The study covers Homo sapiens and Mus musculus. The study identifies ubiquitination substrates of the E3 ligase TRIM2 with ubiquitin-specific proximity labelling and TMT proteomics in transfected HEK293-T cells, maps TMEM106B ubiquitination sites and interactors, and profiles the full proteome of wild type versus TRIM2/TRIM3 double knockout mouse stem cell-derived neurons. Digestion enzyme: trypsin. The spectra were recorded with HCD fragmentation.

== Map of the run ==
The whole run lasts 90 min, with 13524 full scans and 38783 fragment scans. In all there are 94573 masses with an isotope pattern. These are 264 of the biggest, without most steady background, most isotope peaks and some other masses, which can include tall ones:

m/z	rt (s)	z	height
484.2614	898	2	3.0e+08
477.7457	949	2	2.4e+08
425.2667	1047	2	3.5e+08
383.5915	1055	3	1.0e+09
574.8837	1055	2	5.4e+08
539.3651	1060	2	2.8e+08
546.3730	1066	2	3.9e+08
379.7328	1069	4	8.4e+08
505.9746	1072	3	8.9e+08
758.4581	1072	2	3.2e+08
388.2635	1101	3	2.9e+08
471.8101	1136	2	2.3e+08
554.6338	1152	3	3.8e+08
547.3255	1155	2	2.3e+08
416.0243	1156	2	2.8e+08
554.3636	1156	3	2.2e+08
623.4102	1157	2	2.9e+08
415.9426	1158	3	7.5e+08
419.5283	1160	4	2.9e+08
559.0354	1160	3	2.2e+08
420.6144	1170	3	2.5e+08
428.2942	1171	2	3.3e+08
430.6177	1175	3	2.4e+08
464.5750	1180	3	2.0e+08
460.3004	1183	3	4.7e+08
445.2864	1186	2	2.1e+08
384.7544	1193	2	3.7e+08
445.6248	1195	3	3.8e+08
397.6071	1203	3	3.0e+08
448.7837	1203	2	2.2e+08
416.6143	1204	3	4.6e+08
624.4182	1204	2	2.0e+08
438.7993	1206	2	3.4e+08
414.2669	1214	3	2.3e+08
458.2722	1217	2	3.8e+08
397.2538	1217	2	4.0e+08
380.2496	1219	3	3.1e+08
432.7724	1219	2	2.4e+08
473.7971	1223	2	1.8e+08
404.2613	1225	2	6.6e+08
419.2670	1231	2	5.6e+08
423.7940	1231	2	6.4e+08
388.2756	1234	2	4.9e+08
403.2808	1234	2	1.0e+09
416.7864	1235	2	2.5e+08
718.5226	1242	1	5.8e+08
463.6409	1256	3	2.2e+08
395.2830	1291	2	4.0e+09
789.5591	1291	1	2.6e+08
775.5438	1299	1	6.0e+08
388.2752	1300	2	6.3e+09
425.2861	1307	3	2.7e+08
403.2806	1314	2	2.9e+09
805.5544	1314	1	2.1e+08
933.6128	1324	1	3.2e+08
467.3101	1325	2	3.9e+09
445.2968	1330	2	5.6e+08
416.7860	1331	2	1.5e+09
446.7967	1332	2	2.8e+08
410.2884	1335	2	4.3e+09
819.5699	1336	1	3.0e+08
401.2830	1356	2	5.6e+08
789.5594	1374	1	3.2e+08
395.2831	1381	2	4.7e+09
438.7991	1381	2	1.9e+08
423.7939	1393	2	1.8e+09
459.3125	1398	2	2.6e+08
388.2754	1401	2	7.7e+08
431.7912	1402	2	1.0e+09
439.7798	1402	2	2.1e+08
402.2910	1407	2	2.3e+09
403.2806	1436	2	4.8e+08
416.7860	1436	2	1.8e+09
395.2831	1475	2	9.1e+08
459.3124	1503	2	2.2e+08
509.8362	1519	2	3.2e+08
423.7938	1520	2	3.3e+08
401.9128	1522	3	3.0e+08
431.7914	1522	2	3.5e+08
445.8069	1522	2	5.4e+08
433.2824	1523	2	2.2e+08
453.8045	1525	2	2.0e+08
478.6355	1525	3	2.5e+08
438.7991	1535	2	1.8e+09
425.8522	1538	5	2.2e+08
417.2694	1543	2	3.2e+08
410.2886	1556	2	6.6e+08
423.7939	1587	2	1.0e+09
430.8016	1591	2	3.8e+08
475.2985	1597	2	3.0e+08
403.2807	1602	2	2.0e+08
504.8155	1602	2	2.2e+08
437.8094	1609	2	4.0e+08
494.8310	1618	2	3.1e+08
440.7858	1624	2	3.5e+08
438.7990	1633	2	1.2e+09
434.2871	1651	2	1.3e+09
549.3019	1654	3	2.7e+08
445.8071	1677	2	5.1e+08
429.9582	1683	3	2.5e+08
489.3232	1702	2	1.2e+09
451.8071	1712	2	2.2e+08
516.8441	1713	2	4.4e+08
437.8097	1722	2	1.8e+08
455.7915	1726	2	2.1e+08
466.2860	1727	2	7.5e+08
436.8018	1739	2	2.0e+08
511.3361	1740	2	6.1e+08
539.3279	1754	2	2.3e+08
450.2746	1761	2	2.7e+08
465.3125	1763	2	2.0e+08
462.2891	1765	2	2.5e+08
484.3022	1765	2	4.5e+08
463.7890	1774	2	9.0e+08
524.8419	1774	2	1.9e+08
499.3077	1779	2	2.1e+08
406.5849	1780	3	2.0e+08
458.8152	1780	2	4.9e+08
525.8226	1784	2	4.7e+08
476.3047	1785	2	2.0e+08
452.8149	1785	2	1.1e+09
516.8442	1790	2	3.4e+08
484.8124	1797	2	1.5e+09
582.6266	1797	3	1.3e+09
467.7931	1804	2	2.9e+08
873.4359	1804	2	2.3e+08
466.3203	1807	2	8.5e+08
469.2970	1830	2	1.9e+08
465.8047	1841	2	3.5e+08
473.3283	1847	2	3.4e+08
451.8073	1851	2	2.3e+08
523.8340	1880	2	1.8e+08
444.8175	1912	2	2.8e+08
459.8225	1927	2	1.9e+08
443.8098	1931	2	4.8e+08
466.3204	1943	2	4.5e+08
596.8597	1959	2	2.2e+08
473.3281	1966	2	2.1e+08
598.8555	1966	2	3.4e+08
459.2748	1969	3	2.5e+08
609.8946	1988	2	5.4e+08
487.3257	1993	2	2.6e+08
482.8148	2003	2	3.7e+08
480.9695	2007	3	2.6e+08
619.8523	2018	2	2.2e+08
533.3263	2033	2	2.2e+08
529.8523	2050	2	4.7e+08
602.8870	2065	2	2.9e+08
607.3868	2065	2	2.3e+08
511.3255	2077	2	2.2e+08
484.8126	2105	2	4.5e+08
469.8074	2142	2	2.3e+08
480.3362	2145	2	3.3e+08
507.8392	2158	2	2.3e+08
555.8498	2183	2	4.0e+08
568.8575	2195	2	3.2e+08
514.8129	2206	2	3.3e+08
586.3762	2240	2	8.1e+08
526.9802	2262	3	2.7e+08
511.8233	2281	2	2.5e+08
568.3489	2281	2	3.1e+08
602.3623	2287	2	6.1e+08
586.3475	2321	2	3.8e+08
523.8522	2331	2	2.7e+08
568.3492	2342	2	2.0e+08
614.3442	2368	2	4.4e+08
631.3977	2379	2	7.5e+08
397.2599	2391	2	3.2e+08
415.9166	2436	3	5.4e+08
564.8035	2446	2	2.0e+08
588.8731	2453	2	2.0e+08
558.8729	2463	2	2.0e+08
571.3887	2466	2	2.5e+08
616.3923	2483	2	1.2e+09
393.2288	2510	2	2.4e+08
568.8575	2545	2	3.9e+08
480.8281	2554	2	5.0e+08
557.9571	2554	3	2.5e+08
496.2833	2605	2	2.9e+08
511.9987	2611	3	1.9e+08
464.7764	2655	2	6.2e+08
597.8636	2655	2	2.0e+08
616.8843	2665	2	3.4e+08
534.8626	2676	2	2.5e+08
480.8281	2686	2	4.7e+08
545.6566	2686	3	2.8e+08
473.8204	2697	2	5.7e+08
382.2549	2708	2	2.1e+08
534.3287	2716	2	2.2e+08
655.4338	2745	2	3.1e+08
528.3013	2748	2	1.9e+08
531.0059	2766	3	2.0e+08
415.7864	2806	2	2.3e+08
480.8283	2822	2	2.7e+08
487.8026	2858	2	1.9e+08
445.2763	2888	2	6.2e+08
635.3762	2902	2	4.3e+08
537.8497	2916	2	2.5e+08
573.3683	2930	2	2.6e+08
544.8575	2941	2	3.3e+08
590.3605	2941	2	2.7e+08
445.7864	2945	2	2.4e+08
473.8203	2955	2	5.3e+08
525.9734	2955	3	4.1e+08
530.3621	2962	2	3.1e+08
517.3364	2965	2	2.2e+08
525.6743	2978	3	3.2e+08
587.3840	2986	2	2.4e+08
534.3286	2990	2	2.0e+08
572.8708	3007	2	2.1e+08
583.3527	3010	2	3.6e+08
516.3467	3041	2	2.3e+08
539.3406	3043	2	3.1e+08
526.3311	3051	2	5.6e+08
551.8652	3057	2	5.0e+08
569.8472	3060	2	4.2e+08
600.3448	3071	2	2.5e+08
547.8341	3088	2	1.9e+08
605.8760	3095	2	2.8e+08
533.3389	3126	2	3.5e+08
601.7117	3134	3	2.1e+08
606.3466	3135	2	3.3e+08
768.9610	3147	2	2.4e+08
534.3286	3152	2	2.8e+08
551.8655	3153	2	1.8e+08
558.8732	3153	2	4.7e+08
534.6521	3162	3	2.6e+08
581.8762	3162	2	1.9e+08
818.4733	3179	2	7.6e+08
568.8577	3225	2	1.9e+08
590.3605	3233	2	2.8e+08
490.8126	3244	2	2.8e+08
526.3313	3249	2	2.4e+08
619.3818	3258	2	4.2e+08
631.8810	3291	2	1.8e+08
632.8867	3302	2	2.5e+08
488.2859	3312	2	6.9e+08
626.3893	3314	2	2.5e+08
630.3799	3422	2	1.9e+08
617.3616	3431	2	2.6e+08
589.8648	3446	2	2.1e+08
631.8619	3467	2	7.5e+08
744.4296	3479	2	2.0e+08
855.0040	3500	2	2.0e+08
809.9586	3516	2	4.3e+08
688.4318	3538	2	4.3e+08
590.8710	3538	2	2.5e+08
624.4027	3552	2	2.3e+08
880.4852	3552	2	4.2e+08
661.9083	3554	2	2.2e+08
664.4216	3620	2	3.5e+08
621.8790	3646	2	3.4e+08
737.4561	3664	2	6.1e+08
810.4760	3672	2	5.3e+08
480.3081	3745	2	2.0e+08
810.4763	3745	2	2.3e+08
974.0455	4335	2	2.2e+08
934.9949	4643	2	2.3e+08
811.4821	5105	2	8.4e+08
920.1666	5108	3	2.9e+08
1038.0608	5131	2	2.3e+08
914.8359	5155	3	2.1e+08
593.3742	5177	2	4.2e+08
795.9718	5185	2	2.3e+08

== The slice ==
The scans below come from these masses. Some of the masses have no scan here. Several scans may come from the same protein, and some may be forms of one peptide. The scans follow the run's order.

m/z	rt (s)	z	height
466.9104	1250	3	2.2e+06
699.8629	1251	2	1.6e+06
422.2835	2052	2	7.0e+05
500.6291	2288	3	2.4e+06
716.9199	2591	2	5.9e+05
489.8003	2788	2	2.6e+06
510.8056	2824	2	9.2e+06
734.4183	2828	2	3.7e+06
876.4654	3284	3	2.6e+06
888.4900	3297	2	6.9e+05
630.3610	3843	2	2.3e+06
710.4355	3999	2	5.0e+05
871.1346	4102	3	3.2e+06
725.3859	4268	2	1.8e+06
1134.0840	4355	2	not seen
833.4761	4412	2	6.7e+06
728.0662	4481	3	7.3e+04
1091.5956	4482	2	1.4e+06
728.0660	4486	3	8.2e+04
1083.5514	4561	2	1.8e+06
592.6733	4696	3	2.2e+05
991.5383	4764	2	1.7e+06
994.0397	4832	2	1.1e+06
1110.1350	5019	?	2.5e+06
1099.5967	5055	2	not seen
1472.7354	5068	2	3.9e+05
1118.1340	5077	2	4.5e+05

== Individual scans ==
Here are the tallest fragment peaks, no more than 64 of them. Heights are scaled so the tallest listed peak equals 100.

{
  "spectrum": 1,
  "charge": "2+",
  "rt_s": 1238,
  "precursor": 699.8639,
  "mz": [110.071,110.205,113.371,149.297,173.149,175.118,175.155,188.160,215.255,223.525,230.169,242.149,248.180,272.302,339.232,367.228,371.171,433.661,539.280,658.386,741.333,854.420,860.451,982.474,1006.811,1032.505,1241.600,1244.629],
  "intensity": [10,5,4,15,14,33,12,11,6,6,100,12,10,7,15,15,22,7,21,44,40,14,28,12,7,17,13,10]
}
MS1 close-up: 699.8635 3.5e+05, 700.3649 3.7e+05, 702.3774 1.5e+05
Fragment annotation:
- y1, 175.118
- y5, 658.386
- y7, 860.451
- y9, 1032.505
- b1, 367.228
- b3, 539.280
- b5, 741.333
- b5++, 371.171
- b6, 854.420
- b7, 982.474
- a1, 339.232
- int LQ, 242.149
- imm. H, 110.071
- whole tag, 230.169
Best match: [+229.1629]-HGDSDLQLER
Estimated confidence: 0.99

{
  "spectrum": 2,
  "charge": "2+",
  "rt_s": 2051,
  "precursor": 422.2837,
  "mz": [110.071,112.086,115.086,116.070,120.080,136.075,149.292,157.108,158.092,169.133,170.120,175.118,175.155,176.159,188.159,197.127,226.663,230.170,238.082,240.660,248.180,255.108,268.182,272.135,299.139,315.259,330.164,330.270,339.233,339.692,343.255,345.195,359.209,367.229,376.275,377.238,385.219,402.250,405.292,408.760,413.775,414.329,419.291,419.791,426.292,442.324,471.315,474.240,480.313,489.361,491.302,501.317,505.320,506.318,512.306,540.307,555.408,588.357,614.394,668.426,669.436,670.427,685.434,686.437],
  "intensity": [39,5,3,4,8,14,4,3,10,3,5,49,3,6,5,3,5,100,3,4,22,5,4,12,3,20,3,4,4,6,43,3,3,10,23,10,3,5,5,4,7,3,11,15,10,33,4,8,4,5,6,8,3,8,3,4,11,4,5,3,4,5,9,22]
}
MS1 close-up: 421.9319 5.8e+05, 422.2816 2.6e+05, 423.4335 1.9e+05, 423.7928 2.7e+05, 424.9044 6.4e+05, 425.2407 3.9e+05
Fragment annotation: -
Best match: unassigned

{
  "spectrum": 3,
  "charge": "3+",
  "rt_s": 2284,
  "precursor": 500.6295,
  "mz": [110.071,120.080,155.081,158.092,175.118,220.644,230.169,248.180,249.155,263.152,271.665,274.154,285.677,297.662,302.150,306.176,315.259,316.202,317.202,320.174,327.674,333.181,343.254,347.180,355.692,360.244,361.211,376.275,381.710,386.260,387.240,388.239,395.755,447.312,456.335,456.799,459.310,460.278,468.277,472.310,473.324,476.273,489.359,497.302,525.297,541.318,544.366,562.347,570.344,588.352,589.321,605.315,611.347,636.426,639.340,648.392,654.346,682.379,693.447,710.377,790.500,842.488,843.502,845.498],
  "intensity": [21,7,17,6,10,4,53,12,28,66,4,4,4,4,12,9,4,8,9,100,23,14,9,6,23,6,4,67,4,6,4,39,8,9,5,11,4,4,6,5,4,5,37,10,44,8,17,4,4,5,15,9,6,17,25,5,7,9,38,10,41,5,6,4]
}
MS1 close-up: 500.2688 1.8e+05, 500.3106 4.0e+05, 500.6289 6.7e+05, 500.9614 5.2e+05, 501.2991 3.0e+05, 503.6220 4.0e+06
Fragment annotation:
- y1, 376.275
- y2, 489.359
- y3, 636.426
- y4, 693.447
- y5, 790.500
- y5++, 395.755
- b1, 317.202
- b2, 388.239
- b3, 525.297
- b3++, 263.152
- b4, 639.340
- b4++, 320.174
- b5, 710.377
- b5++, 355.692
- y5-NH3++, 387.240
- b5-NH3++, 347.180
- a2, 360.244
- a3, 497.302
- a4, 611.347
- a5, 682.379
- int PG, 155.081
- int PGF, 302.150
- imm. H, 110.071
- imm. F, 120.080
- whole tag, 230.169
Best match: [+229.1629]-SAHNAPGFLK[+229.1629]
Estimated confidence: 0.99

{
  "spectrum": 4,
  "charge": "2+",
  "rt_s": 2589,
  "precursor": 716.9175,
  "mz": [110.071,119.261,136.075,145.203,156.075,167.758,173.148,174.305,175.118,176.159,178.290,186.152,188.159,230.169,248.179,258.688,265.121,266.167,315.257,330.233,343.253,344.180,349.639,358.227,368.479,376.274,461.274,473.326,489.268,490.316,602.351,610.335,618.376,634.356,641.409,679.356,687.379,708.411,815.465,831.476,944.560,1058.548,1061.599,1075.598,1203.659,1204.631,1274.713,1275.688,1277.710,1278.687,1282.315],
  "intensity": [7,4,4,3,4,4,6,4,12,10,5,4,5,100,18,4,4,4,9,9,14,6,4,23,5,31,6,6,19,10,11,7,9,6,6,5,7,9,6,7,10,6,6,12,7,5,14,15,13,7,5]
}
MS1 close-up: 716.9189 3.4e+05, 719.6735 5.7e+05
Fragment annotation:
- y1, 376.274
- y2, 490.316
- y3, 618.376
- y6, 944.560
- y7, 1075.598
- b1, 358.227
- b2, 489.268
- b3, 602.351
- b5, 815.465
- a1, 330.233
- a2, 461.274
- precursor-NH3++, 708.411
- whole tag, 230.169
Best match: [+229.1629]-QMLNVQNK[+229.1629]
Estimated confidence: 0.90

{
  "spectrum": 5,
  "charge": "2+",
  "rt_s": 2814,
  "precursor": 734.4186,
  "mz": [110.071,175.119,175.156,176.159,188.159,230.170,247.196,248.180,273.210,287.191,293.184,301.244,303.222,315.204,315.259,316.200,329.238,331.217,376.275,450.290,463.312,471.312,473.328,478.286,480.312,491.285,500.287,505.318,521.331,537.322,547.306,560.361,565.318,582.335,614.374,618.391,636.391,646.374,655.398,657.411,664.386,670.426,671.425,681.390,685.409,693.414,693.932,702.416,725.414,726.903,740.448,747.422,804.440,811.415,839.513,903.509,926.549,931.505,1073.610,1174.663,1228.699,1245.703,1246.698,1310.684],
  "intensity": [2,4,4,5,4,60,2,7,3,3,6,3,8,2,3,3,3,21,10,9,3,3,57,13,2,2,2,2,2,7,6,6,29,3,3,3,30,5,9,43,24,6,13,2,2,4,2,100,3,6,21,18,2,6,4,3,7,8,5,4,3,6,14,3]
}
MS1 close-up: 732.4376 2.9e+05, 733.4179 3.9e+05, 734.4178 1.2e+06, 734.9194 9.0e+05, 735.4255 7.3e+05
Fragment annotation:
- y1, 376.275
- y2, 473.328
- y3, 560.361
- y4, 657.411
- y5, 804.440
- y6, 903.509
- b1, 331.217
- b2, 478.286
- b3, 565.318
- b4, 664.386
- b5, 811.415
- y5-CH4SO, 740.448
- y6-CH4SO, 839.513
- y7-CH4SO, 926.549
- b3-H2O, 547.306
- b4-H2O, 646.374
- b5-CH4SO, 747.422
- b7-CH4SO, 931.505
- a1, 303.222
- a2, 450.290
- a3, 537.322
- a4, 636.391
- precursor-CH4SO++, 702.416
- precursor-H2O++, 725.414
- whole tag, 230.170
Best match: [+229.1629]-TFSVM[+15.9949]PSPK[+229.1629]
Estimated confidence: 0.99

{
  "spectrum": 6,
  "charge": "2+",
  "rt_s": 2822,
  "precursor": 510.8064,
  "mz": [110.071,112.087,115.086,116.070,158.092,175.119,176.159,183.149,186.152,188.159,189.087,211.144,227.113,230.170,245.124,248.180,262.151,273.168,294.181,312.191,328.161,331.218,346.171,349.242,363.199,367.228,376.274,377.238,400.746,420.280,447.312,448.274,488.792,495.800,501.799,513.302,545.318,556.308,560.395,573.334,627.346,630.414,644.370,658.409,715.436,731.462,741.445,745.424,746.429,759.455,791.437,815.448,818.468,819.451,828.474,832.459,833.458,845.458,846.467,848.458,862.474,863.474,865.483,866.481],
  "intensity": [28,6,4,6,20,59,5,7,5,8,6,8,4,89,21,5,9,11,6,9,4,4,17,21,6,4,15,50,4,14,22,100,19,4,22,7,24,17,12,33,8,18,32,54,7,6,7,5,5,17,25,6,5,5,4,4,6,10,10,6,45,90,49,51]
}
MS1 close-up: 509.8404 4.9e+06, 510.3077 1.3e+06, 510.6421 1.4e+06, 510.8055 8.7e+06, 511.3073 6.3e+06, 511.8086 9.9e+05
Fragment annotation:
- y1, 175.119
- y2, 262.151
- y3, 363.199
- y5, 573.334
- y6, 644.370
- b1, 377.238
- b2, 448.274
- b4, 658.409
- b5, 759.455
- y1-NH3, 158.092
- y2-NH3, 245.124
- y3-NH3, 346.171
- y5-NH3, 556.308
- y6-NH3, 627.346
- b5-H2O, 741.445
- b6-H2O, 828.474
- a1, 349.242
- a2, 420.280
- a4, 630.414
- a5, 731.462
- precursor-H2O++, 501.799
- int PL-CO, 183.149
- int TS, 189.087
- int PL, 211.144
- int PLT-H2O, 294.181
- int PLT, 312.191
- imm. R-NH3, 112.087
- whole tag, 230.170
Best match: [+229.1629]-FAPLTSR
Estimated confidence: 0.99

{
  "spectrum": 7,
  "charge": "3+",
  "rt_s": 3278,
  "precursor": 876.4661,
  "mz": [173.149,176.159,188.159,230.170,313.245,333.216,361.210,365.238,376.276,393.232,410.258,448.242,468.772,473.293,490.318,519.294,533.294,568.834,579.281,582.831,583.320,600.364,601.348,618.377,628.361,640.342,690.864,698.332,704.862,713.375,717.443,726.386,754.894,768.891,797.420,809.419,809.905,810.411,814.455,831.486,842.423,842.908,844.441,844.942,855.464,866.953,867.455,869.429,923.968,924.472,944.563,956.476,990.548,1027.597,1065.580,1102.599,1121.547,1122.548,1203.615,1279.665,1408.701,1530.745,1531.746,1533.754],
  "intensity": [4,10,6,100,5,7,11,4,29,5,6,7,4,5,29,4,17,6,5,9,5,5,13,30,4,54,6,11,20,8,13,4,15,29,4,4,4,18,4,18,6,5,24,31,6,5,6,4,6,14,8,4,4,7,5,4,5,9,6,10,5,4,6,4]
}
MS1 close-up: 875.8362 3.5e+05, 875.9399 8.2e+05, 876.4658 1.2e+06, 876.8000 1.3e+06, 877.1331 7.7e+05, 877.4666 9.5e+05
Compared with scan 4, the neutral mass is about 1194.56 Da heavier. The peaks in common include that scan's y1, y2, y3 and y6.
Fragment annotation:
- y1, 376.276
- y2, 490.318
- y3, 618.377
- y4, 717.443
- y5, 831.486
- y6, 944.563
- b1, 361.210
- b2, 448.242
- b3, 579.281
- b4++, 468.772
- b5, 1065.580
- b5++, 533.294
- b6++, 582.831
- b7, 1279.665
- b7++, 640.342
- b8, 1408.701
- b8++, 704.862
- b9++, 768.891
- y2-NH3, 473.293
- y3-H2O, 600.364
- y3-NH3, 601.348
- y5-NH3, 814.455
- a1, 333.216
- whole tag, 230.170
Best match: [+229.1629]-MSMK[+229.1629]EVDEQM[+15.9949]LNVQNK[+229.1629]
Estimated confidence: 0.99

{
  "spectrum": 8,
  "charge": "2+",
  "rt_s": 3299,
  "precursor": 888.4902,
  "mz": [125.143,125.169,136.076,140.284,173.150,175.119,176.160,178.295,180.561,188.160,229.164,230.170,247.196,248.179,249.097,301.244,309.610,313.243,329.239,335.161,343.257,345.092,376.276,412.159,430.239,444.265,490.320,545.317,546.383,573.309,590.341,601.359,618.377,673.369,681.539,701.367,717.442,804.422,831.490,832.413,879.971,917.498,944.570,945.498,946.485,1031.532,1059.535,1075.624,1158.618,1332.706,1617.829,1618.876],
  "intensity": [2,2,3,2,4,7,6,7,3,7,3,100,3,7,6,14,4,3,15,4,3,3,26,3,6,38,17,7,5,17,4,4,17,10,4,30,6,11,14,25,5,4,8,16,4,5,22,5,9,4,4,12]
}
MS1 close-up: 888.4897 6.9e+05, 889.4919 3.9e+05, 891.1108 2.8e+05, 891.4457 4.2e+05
Against scan 4, this peptide measures about 343.15 Da heavier. The peaks in common include that scan's y1, y2, y3 and y6. Shifted by that mass: that scan's b1 to 701.367 (b4 here), b2 to 832.413 (b5 here), b3 to 945.498 (b6 here).
Fragment annotation:
- y1, 376.276
- y2, 490.320
- y3, 618.377
- y4, 717.442
- y5, 831.490
- y6, 944.570
- y7, 1075.624
- y9, 1332.706
- b1, 329.239
- b2, 444.265
- b3, 573.309
- b4, 701.367
- b5, 832.413
- b6, 945.498
- b7, 1059.535
- y3-NH3, 601.359
- a1, 301.244
- a3, 545.317
- a4, 673.369
- a6, 917.498
- precursor-NH3++, 879.971
- whole tag, 230.170
Best match: [+229.1629]-VDEQMLNVQNK[+229.1629]
Estimated confidence: 0.99

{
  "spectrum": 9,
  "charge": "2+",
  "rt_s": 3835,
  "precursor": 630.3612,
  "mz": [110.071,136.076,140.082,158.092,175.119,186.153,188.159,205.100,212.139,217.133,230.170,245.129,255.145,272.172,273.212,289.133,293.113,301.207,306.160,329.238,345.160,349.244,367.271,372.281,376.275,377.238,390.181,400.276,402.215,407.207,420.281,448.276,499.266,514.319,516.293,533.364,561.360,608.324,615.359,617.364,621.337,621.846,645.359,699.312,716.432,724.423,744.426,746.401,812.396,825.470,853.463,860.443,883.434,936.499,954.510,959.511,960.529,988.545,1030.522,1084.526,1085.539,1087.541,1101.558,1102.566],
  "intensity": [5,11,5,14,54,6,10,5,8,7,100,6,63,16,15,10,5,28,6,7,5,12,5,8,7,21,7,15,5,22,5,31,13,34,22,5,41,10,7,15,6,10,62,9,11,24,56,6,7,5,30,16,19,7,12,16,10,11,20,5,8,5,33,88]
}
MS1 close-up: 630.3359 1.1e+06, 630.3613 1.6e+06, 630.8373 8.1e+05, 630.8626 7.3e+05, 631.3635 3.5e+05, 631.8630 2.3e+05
Fragment annotation:
- y1, 175.119
- y2, 272.172
- y4, 516.293
- y5, 615.359
- y6, 746.401
- y7, 860.443
- y8, 959.511
- b1, 301.207
- b2, 400.276
- b3, 514.319
- b4, 645.359
- b5, 744.426
- b7, 988.545
- y1-NH3, 158.092
- y2-NH3, 255.145
- y3-NH3, 402.215
- y4-NH3, 499.266
- a1, 273.212
- a2, 372.281
- a4, 617.364
- a5, 716.432
- precursor-NH3++, 621.846
- int PF-CO, 217.133
- int PF, 245.129
- int VNM, 345.160
- whole tag, 230.170
Best match: [+229.1629]-AVNMVPFPR
Estimated confidence: 0.99

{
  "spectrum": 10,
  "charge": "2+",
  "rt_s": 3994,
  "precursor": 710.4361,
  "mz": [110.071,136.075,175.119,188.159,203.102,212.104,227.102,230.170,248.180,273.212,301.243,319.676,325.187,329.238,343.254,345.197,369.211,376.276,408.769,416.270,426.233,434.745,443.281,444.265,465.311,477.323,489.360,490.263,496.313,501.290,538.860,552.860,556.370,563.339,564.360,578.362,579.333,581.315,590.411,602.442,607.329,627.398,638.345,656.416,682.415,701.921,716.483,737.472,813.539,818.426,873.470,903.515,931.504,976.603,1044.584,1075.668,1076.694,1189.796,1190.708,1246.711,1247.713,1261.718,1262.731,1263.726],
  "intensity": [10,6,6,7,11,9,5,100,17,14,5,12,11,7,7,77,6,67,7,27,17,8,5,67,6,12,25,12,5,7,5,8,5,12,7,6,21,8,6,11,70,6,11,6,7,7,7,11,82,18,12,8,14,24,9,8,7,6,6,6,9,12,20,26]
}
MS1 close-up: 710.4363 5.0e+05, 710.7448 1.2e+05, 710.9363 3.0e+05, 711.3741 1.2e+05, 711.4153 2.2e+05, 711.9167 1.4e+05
Fragment annotation:
- y1, 376.276
- y2, 489.360
- y3, 602.442
- y4, 716.483
- y5, 813.539
- y6, 976.603
- y7, 1075.668
- b1, 345.197
- b2, 444.265
- b3, 607.329
- b5, 818.426
- b6, 931.504
- b7, 1044.584
- a2, 416.270
- a3, 579.333
- a6, 903.515
- precursor-NH3++, 701.921
- int PN, 212.104
- int PNL, 325.187
- imm. Y, 136.075
- whole tag, 230.170
Best match: [+229.1629]-DVYPNLLK[+229.1629]
Estimated confidence: 0.99

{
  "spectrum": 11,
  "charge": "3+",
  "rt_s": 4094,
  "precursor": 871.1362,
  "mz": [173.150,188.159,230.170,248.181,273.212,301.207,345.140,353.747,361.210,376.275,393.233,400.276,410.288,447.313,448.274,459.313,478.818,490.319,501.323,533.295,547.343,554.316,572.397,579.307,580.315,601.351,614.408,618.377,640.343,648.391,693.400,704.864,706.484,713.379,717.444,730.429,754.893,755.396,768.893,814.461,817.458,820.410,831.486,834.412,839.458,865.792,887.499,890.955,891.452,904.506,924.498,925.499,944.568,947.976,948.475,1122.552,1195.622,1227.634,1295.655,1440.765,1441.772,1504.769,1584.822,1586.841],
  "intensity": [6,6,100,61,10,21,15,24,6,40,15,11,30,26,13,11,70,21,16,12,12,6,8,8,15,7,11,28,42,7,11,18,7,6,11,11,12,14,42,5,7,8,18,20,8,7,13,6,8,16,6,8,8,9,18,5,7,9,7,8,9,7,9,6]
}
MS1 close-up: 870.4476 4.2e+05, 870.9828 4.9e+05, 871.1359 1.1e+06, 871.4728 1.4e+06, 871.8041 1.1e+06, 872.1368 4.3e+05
Compared with scan 7, the neutral mass is about 15.99 Da lighter. The peaks in common include that scan's b8++, b9++, y1, y2, y3, y4, y5 and y6.
Fragment annotation:
- y1, 376.275
- y2, 490.319
- y3, 618.377
- y4, 717.444
- y5, 831.486
- y6, 944.568
- b1, 361.210
- b5++, 533.295
- b7++, 640.343
- b8++, 704.864
- b9++, 768.893
- b10++, 834.412
- b11++, 890.955
- b12++, 947.976
- y3-NH3, 601.351
- y5-NH3, 814.461
- whole tag, 230.170
- b11++ M+1, 891.452
- b12++ M+1, 948.475
Best match: [+229.1629]-MSMK[+229.1629]EVDEQMLNVQNK[+229.1629]
Estimated confidence: 0.99

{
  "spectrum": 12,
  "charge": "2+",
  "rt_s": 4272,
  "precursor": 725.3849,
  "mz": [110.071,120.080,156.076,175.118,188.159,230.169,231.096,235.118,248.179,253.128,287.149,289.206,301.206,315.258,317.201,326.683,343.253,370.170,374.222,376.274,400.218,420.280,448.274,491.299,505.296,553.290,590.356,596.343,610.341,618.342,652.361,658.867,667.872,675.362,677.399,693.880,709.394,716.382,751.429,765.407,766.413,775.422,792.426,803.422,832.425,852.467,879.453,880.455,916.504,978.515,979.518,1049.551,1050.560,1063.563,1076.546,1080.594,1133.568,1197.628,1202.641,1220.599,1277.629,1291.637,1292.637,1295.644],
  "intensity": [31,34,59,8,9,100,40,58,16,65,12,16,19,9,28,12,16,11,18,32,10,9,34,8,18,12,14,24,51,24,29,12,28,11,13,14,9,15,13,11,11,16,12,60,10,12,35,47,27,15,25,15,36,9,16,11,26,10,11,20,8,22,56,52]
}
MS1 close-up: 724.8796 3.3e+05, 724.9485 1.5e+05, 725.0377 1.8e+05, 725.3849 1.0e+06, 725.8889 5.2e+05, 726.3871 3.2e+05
Fragment annotation:
- y2, 231.096
- y7, 832.425
- y9, 1076.546
- y10, 1133.568
- b1, 317.201
- b2, 374.222
- b4, 618.342
- b5, 675.362
- b6, 803.422
- b7, 916.504
- b8, 1063.563
- b9++, 610.341
- b10++, 658.867
- y3-NH3, 370.170
- b9-NH3, 1202.641
- a1, 289.206
- a6, 775.422
- precursor-H2O++, 716.382
- imm. F, 120.080
- whole tag, 230.169
Best match: [+229.1629]-SGPFGQIFRPD
Estimated confidence: 0.50
Alternatives: [+229.1629]-SGPFGQLFRPD - 0.50
Mass alone cannot separate the I and L versions.

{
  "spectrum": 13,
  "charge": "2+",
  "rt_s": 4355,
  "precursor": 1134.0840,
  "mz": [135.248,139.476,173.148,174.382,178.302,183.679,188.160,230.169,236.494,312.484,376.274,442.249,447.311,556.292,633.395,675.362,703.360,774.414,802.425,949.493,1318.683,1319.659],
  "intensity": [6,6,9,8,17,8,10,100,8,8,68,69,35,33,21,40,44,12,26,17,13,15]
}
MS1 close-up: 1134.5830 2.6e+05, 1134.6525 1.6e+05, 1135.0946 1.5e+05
Fragment annotation:
- y1, 376.274
- y2, 447.311
- y3, 633.395
- b2, 442.249
- b3, 556.292
- b4, 703.360
- b5, 802.425
- b6, 949.493
- a4, 675.362
- whole tag, 230.169
Best match: [+229.1629]-PDNFVFGQSGAGNNWAK[+229.1629]
Estimated confidence: 0.99

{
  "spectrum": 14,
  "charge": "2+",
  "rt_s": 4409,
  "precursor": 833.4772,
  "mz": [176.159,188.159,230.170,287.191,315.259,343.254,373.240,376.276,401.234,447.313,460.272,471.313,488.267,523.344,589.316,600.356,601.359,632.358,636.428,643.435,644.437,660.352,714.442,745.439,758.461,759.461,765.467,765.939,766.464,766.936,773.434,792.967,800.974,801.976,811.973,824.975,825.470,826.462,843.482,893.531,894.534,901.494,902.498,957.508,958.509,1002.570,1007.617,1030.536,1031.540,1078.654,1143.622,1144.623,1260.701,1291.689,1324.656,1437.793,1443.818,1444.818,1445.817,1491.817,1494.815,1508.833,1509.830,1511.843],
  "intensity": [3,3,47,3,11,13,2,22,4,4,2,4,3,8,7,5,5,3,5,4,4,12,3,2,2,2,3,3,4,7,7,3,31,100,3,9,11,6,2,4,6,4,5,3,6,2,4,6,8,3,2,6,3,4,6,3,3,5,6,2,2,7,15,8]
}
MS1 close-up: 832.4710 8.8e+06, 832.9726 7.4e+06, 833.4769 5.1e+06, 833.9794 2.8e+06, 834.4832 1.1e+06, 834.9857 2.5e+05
Fragment annotation:
- y1, 376.276
- y2, 523.344
- y3, 636.428
- y4, 765.467
- y5, 893.531
- b1, 287.191
- b2, 401.234
- b3, 488.267
- b4, 589.316
- b5, 660.352
- b6, 773.434
- b7, 901.494
- b8, 1030.536
- b9, 1143.622
- a2, 373.240
- a3, 460.272
- a5, 632.358
- a6, 745.439
- precursor-NH3++, 824.975
- whole tag, 230.170
- precursor-NH3++ M+1, 825.470
Best match: [+229.1629]-GNSTAIQELFK[+229.1629]
Estimated confidence: 0.90

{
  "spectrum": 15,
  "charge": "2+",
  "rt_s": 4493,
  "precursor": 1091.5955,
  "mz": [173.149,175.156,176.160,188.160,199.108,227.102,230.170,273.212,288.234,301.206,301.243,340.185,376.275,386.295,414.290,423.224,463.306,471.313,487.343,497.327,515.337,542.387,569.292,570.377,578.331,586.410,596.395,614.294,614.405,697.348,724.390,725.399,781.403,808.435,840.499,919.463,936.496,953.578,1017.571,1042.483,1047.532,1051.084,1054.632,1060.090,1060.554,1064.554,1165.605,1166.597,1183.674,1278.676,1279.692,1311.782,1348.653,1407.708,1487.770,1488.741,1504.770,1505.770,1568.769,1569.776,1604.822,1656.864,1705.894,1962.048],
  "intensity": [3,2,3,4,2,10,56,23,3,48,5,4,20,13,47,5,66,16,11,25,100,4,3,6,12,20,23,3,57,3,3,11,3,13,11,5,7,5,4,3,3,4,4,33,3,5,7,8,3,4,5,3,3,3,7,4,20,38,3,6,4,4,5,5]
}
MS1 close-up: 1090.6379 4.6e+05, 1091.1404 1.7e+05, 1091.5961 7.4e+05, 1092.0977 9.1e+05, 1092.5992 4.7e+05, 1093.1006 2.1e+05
Fragment annotation:
- y1, 376.275
- y2, 463.306
- y3, 578.331
- y4, 725.399
- y11, 1568.769
- b1, 301.206
- b2, 414.290
- b3, 515.337
- b4, 614.405
- b6, 840.499
- b7, 953.578
- b8, 1054.632
- y5-CH4SO, 808.435
- y6-CH4SO, 936.496
- y7-CH4SO, 1064.554
- y8-CH4SO, 1165.605
- y9-CH4SO, 1278.676
- y11-CH4SO, 1504.770
- b3-H2O, 497.327
- b4-H2O, 596.395
- a1, 273.212
- a2, 386.295
- a3, 487.343
- a4, 586.410
- int PE-CO, 199.108
- int PE, 227.102
- int PEL, 340.185
- int PELTQ, 569.292
- int PELTQQ, 697.348
- whole tag, 230.170
Best match: [+229.1629]-ALTVPELTQQM[+15.9949]FDSK[+229.1629]
Estimated confidence: 0.99

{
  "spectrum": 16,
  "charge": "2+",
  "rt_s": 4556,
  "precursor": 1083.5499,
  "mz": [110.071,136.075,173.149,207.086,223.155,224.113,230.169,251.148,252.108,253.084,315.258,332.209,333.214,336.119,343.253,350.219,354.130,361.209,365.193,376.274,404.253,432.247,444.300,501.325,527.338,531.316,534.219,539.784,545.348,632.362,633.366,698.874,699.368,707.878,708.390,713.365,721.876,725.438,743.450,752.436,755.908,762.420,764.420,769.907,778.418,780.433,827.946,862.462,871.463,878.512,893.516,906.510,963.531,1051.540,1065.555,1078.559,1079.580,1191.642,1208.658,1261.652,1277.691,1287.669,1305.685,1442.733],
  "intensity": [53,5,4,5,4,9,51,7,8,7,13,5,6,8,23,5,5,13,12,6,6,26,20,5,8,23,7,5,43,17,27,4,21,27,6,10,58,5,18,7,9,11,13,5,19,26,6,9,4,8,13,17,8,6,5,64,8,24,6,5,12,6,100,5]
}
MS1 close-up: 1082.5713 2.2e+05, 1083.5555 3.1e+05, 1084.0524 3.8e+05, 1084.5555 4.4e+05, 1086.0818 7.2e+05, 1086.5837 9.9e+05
Fragment annotation:
- y2, 253.084
- y3, 354.130
- b1, 343.253
- b2, 444.300
- b3, 545.348
- b5, 743.450
- b6, 906.510
- b7, 963.531
- b8, 1078.559
- b9, 1191.642
- b10, 1305.685
- b11, 1442.733
- b11++, 721.876
- b12++, 778.418
- b13++, 827.946
- b14++, 871.463
- y3-H2O, 336.119
- b3-H2O, 527.338
- b5-H2O, 725.438
- b10-H2O, 1287.669
- b11-NH3++, 713.365
- b12-NH3++, 769.907
- b14-H2O++, 862.462
- a1, 315.258
- a6, 878.512
- a10, 1277.691
- int HL-CO, 223.155
- int NH-CO, 224.113
- int HL, 251.148
- int NH, 252.108
- int HLV, 350.219
- int LNH, 365.193
- int PTYGD, 534.219
- imm. H, 110.071
- imm. Y, 136.075
- whole tag, 230.169
Best match: [+229.1629]-LTTPTYGDLNHLVSATM[+15.9949]S
Estimated confidence: 0.99

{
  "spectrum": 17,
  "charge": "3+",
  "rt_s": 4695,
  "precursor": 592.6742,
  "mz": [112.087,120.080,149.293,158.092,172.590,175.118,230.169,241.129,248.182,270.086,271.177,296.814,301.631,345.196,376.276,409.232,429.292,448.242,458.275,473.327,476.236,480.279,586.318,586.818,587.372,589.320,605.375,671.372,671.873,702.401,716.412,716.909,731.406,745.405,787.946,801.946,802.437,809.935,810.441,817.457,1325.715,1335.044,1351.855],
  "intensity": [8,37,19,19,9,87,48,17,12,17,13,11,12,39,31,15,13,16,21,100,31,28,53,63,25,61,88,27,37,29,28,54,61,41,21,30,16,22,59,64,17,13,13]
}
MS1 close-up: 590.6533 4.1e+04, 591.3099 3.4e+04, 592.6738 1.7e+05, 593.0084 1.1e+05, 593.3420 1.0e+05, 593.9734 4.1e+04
Fragment annotation:
- y1, 175.118
- y5, 605.375
- y7, 817.457
- y7++, 409.232
- y12++, 716.412
- b1, 345.196
- b2, 476.236
- b3, 589.320
- b4, 702.401
- b6++, 480.279
- b8++, 586.318
- b10++, 671.372
- y1-NH3, 158.092
- y2-NH3, 271.177
- a2, 448.242
- imm. R-NH3, 112.087
- imm. F, 120.080
- whole tag, 230.169
- b8++ M+1, 586.818
- b10++ M+1, 671.873
Best match: [+229.1629]-DMIITRPDIGFLR
Estimated confidence: 0.99

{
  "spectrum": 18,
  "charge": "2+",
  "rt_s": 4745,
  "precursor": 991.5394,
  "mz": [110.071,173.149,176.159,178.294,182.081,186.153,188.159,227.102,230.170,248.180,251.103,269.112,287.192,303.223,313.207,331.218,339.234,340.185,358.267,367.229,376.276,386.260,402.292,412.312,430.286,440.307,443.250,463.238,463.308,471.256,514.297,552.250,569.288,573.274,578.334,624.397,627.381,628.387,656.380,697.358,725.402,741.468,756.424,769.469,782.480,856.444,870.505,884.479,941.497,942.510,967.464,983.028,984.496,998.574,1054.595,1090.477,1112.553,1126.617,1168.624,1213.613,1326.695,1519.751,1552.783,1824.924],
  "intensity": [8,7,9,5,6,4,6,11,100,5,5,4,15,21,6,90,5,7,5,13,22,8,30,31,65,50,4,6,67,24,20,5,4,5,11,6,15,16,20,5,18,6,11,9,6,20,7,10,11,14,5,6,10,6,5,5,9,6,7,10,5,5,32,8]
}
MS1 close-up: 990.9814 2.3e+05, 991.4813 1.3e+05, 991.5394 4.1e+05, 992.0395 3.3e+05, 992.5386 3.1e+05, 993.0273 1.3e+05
Relative to scan 15, this peptide measures about 200.11 Da lighter. Recurring here: scan 15's y1, y2, y3 and y4.
Fragment annotation:
- y1, 376.276
- y2, 463.308
- y3, 578.334
- y4, 725.402
- y5, 856.444
- y6, 984.496
- y7, 1112.553
- y8, 1213.613
- y9, 1326.695
- y11, 1552.783
- b1, 331.218
- b2, 430.286
- b4, 656.380
- b5, 769.469
- b6, 870.505
- b7, 998.574
- b8, 1126.617
- b11, 1519.751
- y1-H2O, 358.267
- y6-NH3, 967.464
- a1, 303.223
- a2, 402.292
- a4, 628.387
- a5, 741.468
- precursor-NH3++, 983.028
- int PE, 227.102
- int PEL, 340.185
- int LTQQ, 471.256
- int PELTQ, 569.288
- whole tag, 230.170
Best match: [+229.1629]-TVPELTQQMFDSK[+229.1629]
Estimated confidence: 0.99

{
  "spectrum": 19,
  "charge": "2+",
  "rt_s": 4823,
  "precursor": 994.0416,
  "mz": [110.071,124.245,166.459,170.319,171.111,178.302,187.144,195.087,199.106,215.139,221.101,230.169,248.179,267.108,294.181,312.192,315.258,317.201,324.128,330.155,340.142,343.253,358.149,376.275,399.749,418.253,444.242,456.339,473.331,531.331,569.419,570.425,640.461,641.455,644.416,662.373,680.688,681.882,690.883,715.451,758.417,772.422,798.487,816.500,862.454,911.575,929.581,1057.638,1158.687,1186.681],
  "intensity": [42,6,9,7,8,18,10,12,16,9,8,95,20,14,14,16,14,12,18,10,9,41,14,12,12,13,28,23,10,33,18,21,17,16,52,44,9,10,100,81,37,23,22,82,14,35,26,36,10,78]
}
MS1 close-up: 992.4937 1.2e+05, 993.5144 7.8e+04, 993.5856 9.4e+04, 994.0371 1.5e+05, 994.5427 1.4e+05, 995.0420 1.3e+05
Fragment annotation:
- y4, 444.242
- b1, 317.201
- b3, 531.331
- b4, 644.416
- b5, 715.451
- b6, 816.500
- b7, 929.581
- b8, 1057.638
- b9, 1186.681
- b10++, 662.373
- b11++, 690.883
- b12++, 772.422
- b6-H2O, 798.487
- b7-H2O, 911.575
- b11-H2O++, 681.882
- b14-H2O++, 862.454
- a9, 1158.687
- int PT-CO, 171.111
- int TL-CO, 187.144
- int HG, 195.087
- int PT, 199.106
- int TL, 215.139
- int EH, 267.108
- int PTI-H2O, 294.181
- int PTI, 312.192
- int EHG, 324.128
- int HGY, 358.149
- imm. H, 110.071
- whole tag, 230.169
Best match: [+229.1629]-STLLATIQEHGYPTIN
Estimated confidence: 0.99

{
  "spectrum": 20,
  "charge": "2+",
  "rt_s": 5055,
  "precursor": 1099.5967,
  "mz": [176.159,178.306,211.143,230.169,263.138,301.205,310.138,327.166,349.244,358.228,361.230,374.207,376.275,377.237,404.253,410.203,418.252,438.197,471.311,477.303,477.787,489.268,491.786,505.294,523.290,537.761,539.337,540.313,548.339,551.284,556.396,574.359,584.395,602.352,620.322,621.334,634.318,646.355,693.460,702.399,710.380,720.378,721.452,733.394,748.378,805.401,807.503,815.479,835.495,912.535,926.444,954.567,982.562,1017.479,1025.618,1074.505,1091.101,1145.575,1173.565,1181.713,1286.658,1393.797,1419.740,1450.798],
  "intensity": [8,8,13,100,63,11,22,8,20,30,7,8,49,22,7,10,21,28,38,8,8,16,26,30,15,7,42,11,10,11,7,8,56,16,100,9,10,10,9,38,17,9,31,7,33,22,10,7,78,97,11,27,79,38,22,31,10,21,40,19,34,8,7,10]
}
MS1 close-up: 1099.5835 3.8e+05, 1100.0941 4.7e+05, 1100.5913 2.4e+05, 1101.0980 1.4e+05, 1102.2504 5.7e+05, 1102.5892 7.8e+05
Fragment annotation:
- y1, 376.275
- y2, 539.337
- y3, 702.399
- y4, 815.479
- y5, 912.535
- y6, 1025.618
- y8, 1181.713
- y10, 1393.797
- y11, 1450.798
- b1, 377.237
- b2, 505.294
- b3, 620.322
- b4, 748.378
- b5, 805.401
- b7, 1017.479
- b8, 1074.505
- b9, 1173.565
- b10, 1286.658
- a1, 349.244
- a2, 477.303
- a9, 1145.575
- int LP, 211.143
- int PLY, 374.207
- whole tag, 230.169
Best match: [+229.1629]-FQDQGPDGVLPLYYK[+229.1629]
Estimated confidence: 0.99

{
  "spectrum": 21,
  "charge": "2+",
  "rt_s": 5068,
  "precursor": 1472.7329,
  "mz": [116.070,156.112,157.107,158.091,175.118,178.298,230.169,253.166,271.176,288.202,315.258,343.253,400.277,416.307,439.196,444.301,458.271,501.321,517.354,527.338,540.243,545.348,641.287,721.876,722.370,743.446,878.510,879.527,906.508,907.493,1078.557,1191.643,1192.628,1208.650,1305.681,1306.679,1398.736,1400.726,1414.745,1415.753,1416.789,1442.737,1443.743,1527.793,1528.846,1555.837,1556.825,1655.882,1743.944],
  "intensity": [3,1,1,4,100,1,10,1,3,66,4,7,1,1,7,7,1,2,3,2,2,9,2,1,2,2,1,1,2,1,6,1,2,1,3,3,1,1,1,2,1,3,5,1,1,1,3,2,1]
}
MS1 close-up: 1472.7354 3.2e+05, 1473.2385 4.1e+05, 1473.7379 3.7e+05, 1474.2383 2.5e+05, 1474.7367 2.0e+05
Compared with scan 16, this peptide measures about 778.37 Da heavier. Recurring here: scan 16's b2, b3, b5, b6, b8, b9, b10 and b11.
Fragment annotation:
- y1, 175.118
- y2, 288.202
- y3, 439.196
- y4, 540.243
- y5, 641.287
- b1, 343.253
- b2, 444.301
- b3, 545.348
- b5, 743.446
- b6, 906.508
- b8, 1078.557
- b9, 1191.643
- b10, 1305.681
- b11, 1442.737
- b12, 1555.837
- y1-H2O, 157.107
- y1-NH3, 158.091
- y2-NH3, 271.176
- b3-H2O, 527.338
- a1, 315.258
- a2, 416.307
- a3, 517.354
- a6, 878.510
- a11, 1414.745
- whole tag, 230.169
- b10 M+1, 1306.679
- a11 M+1, 1415.753
- b11 M+1, 1443.743
Best match: [+229.1629]-LTTPTYGDLNHLVSATM[+15.9949]SGVTTC[+47.9847]LR
Estimated confidence: 0.90

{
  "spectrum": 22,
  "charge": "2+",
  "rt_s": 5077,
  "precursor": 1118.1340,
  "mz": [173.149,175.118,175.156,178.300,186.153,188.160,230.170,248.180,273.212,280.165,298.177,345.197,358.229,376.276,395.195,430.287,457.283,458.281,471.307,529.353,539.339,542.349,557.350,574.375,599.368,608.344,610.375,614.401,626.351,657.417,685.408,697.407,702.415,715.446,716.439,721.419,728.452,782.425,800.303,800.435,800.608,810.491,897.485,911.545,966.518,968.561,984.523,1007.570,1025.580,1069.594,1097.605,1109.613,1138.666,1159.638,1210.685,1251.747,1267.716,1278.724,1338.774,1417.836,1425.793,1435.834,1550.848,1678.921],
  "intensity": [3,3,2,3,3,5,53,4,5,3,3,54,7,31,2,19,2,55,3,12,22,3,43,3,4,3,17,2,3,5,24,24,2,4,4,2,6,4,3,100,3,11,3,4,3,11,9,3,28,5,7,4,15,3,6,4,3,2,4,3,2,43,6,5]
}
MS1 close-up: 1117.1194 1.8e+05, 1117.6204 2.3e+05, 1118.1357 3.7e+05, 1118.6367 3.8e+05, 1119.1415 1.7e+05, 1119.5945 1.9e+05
Fragment annotation:
- y1, 376.276
- y2, 539.339
- y3, 610.375
- y4, 697.407
- y5, 810.491
- y6, 911.545
- y7, 968.561
- y8, 1025.580
- y9, 1138.666
- y10, 1251.747
- y11, 1338.774
- y12, 1435.834
- y13, 1550.848
- y14, 1678.921
- b1, 345.197
- b2, 458.281
- b3, 557.350
- b4, 685.408
- b5, 800.435
- b6, 897.485
- b7, 984.523
- b8, 1097.605
- b9, 1210.685
- b10, 1267.716
- y8-H2O, 1007.570
- y12-H2O, 1417.836
- b5-H2O, 782.425
- b7-H2O, 966.518
- a2, 430.287
- a3, 529.353
- a4, 657.417
- precursor-NH3++, 1109.613
- int PSL-H2O, 280.165
- int PSL, 298.177
- whole tag, 230.170
Best match: [+229.1629]-DLVQDPSLLGGTISAYK[+229.1629]
Estimated confidence: 0.99

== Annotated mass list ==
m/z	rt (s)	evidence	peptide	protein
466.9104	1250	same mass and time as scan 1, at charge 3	[+229.1629]-HGDSDLQLER	Tubb2b (or a close relative)
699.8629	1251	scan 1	[+229.1629]-HGDSDLQLER	Tubb2b (or a close relative)
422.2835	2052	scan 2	unlabelled	-
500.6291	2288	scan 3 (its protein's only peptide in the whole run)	[+229.1629]-SAHNAPGFLK[+229.1629]	Sorbs2 (rests on one peptide)
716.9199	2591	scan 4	[+229.1629]-QMLNVQNK[+229.1629]	Tubb2b (or a close relative)
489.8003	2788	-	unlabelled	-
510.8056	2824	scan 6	[+229.1629]-FAPLTSR	Tubb2b (or a close relative)
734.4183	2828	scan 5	[+229.1629]-TFSVM[+15.9949]PSPK[+229.1629]	Tubb2b (or a close relative)
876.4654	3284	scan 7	[+229.1629]-MSMK[+229.1629]EVDEQM[+15.9949]LNVQNK[+229.1629]	Tubb2b (or a close relative)
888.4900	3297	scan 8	[+229.1629]-VDEQMLNVQNK[+229.1629]	Tubb2b (or a close relative)
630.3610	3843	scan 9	[+229.1629]-AVNMVPFPR	Tubb2b (or a close relative)
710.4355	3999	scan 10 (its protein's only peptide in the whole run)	[+229.1629]-DVYPNLLK[+229.1629]	Nsmce3 (rests on one peptide)
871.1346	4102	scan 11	[+229.1629]-MSMK[+229.1629]EVDEQMLNVQNK[+229.1629]	Tubb2b (or a close relative)
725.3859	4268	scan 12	[+229.1629]-SGPFGQIFRPD (I or L uncertain)	Tubb2b (or a close relative)
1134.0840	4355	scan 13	[+229.1629]-PDNFVFGQSGAGNNWAK[+229.1629]	Tubb2b (or a close relative)
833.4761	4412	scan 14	[+229.1629]-GNSTAIQELFK[+229.1629]	Tubb2b (or a close relative)
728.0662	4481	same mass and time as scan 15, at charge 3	[+229.1629]-ALTVPELTQQM[+15.9949]FDSK[+229.1629]	Tubb2b (or a close relative)
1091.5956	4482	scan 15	[+229.1629]-ALTVPELTQQM[+15.9949]FDSK[+229.1629]	Tubb2b (or a close relative)
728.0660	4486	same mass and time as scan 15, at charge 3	[+229.1629]-ALTVPELTQQM[+15.9949]FDSK[+229.1629]	Tubb2b (or a close relative)
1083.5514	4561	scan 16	[+229.1629]-LTTPTYGDLNHLVSATM[+15.9949]S	Tubb2b (or a close relative)
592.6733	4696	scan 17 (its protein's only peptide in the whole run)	[+229.1629]-DMIITRPDIGFLR	Clvs1 (rests on one peptide)
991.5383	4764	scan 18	[+229.1629]-TVPELTQQMFDSK[+229.1629]	Tubb2b (or a close relative)
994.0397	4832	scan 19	[+229.1629]-STLLATIQEHGYPTIN	Gphn
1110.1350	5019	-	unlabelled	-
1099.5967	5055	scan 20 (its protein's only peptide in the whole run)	[+229.1629]-FQDQGPDGVLPLYYK[+229.1629]	Hlcs (rests on one peptide)
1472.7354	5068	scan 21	[+229.1629]-LTTPTYGDLNHLVSATM[+15.9949]SGVTTC[+47.9847]LR	Tubb2b (or a close relative)
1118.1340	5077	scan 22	[+229.1629]-DLVQDPSLLGGTISAYK[+229.1629]	Gphn

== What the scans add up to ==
- Scans 1, 4, 5, 6, 7, 8, 9, 11, 12, 13, 14, 15, 16, 18 and 21: 14 peptides of Tubulin beta-2B chain (Tubb2b, Q9CWF2). These scans cover residues 37-46, 78-103, 166-174, 217-241, 254-262, 270-276, 283-297, 321-336 and 369-379 of its 445 residues. Each could also come from a close relative.
- Scans 19 and 22: 2 peptides of Gephyrin (Gphn, Q8BUV3). These scans cover residues 41-57 and 561-576 of its 769 residues.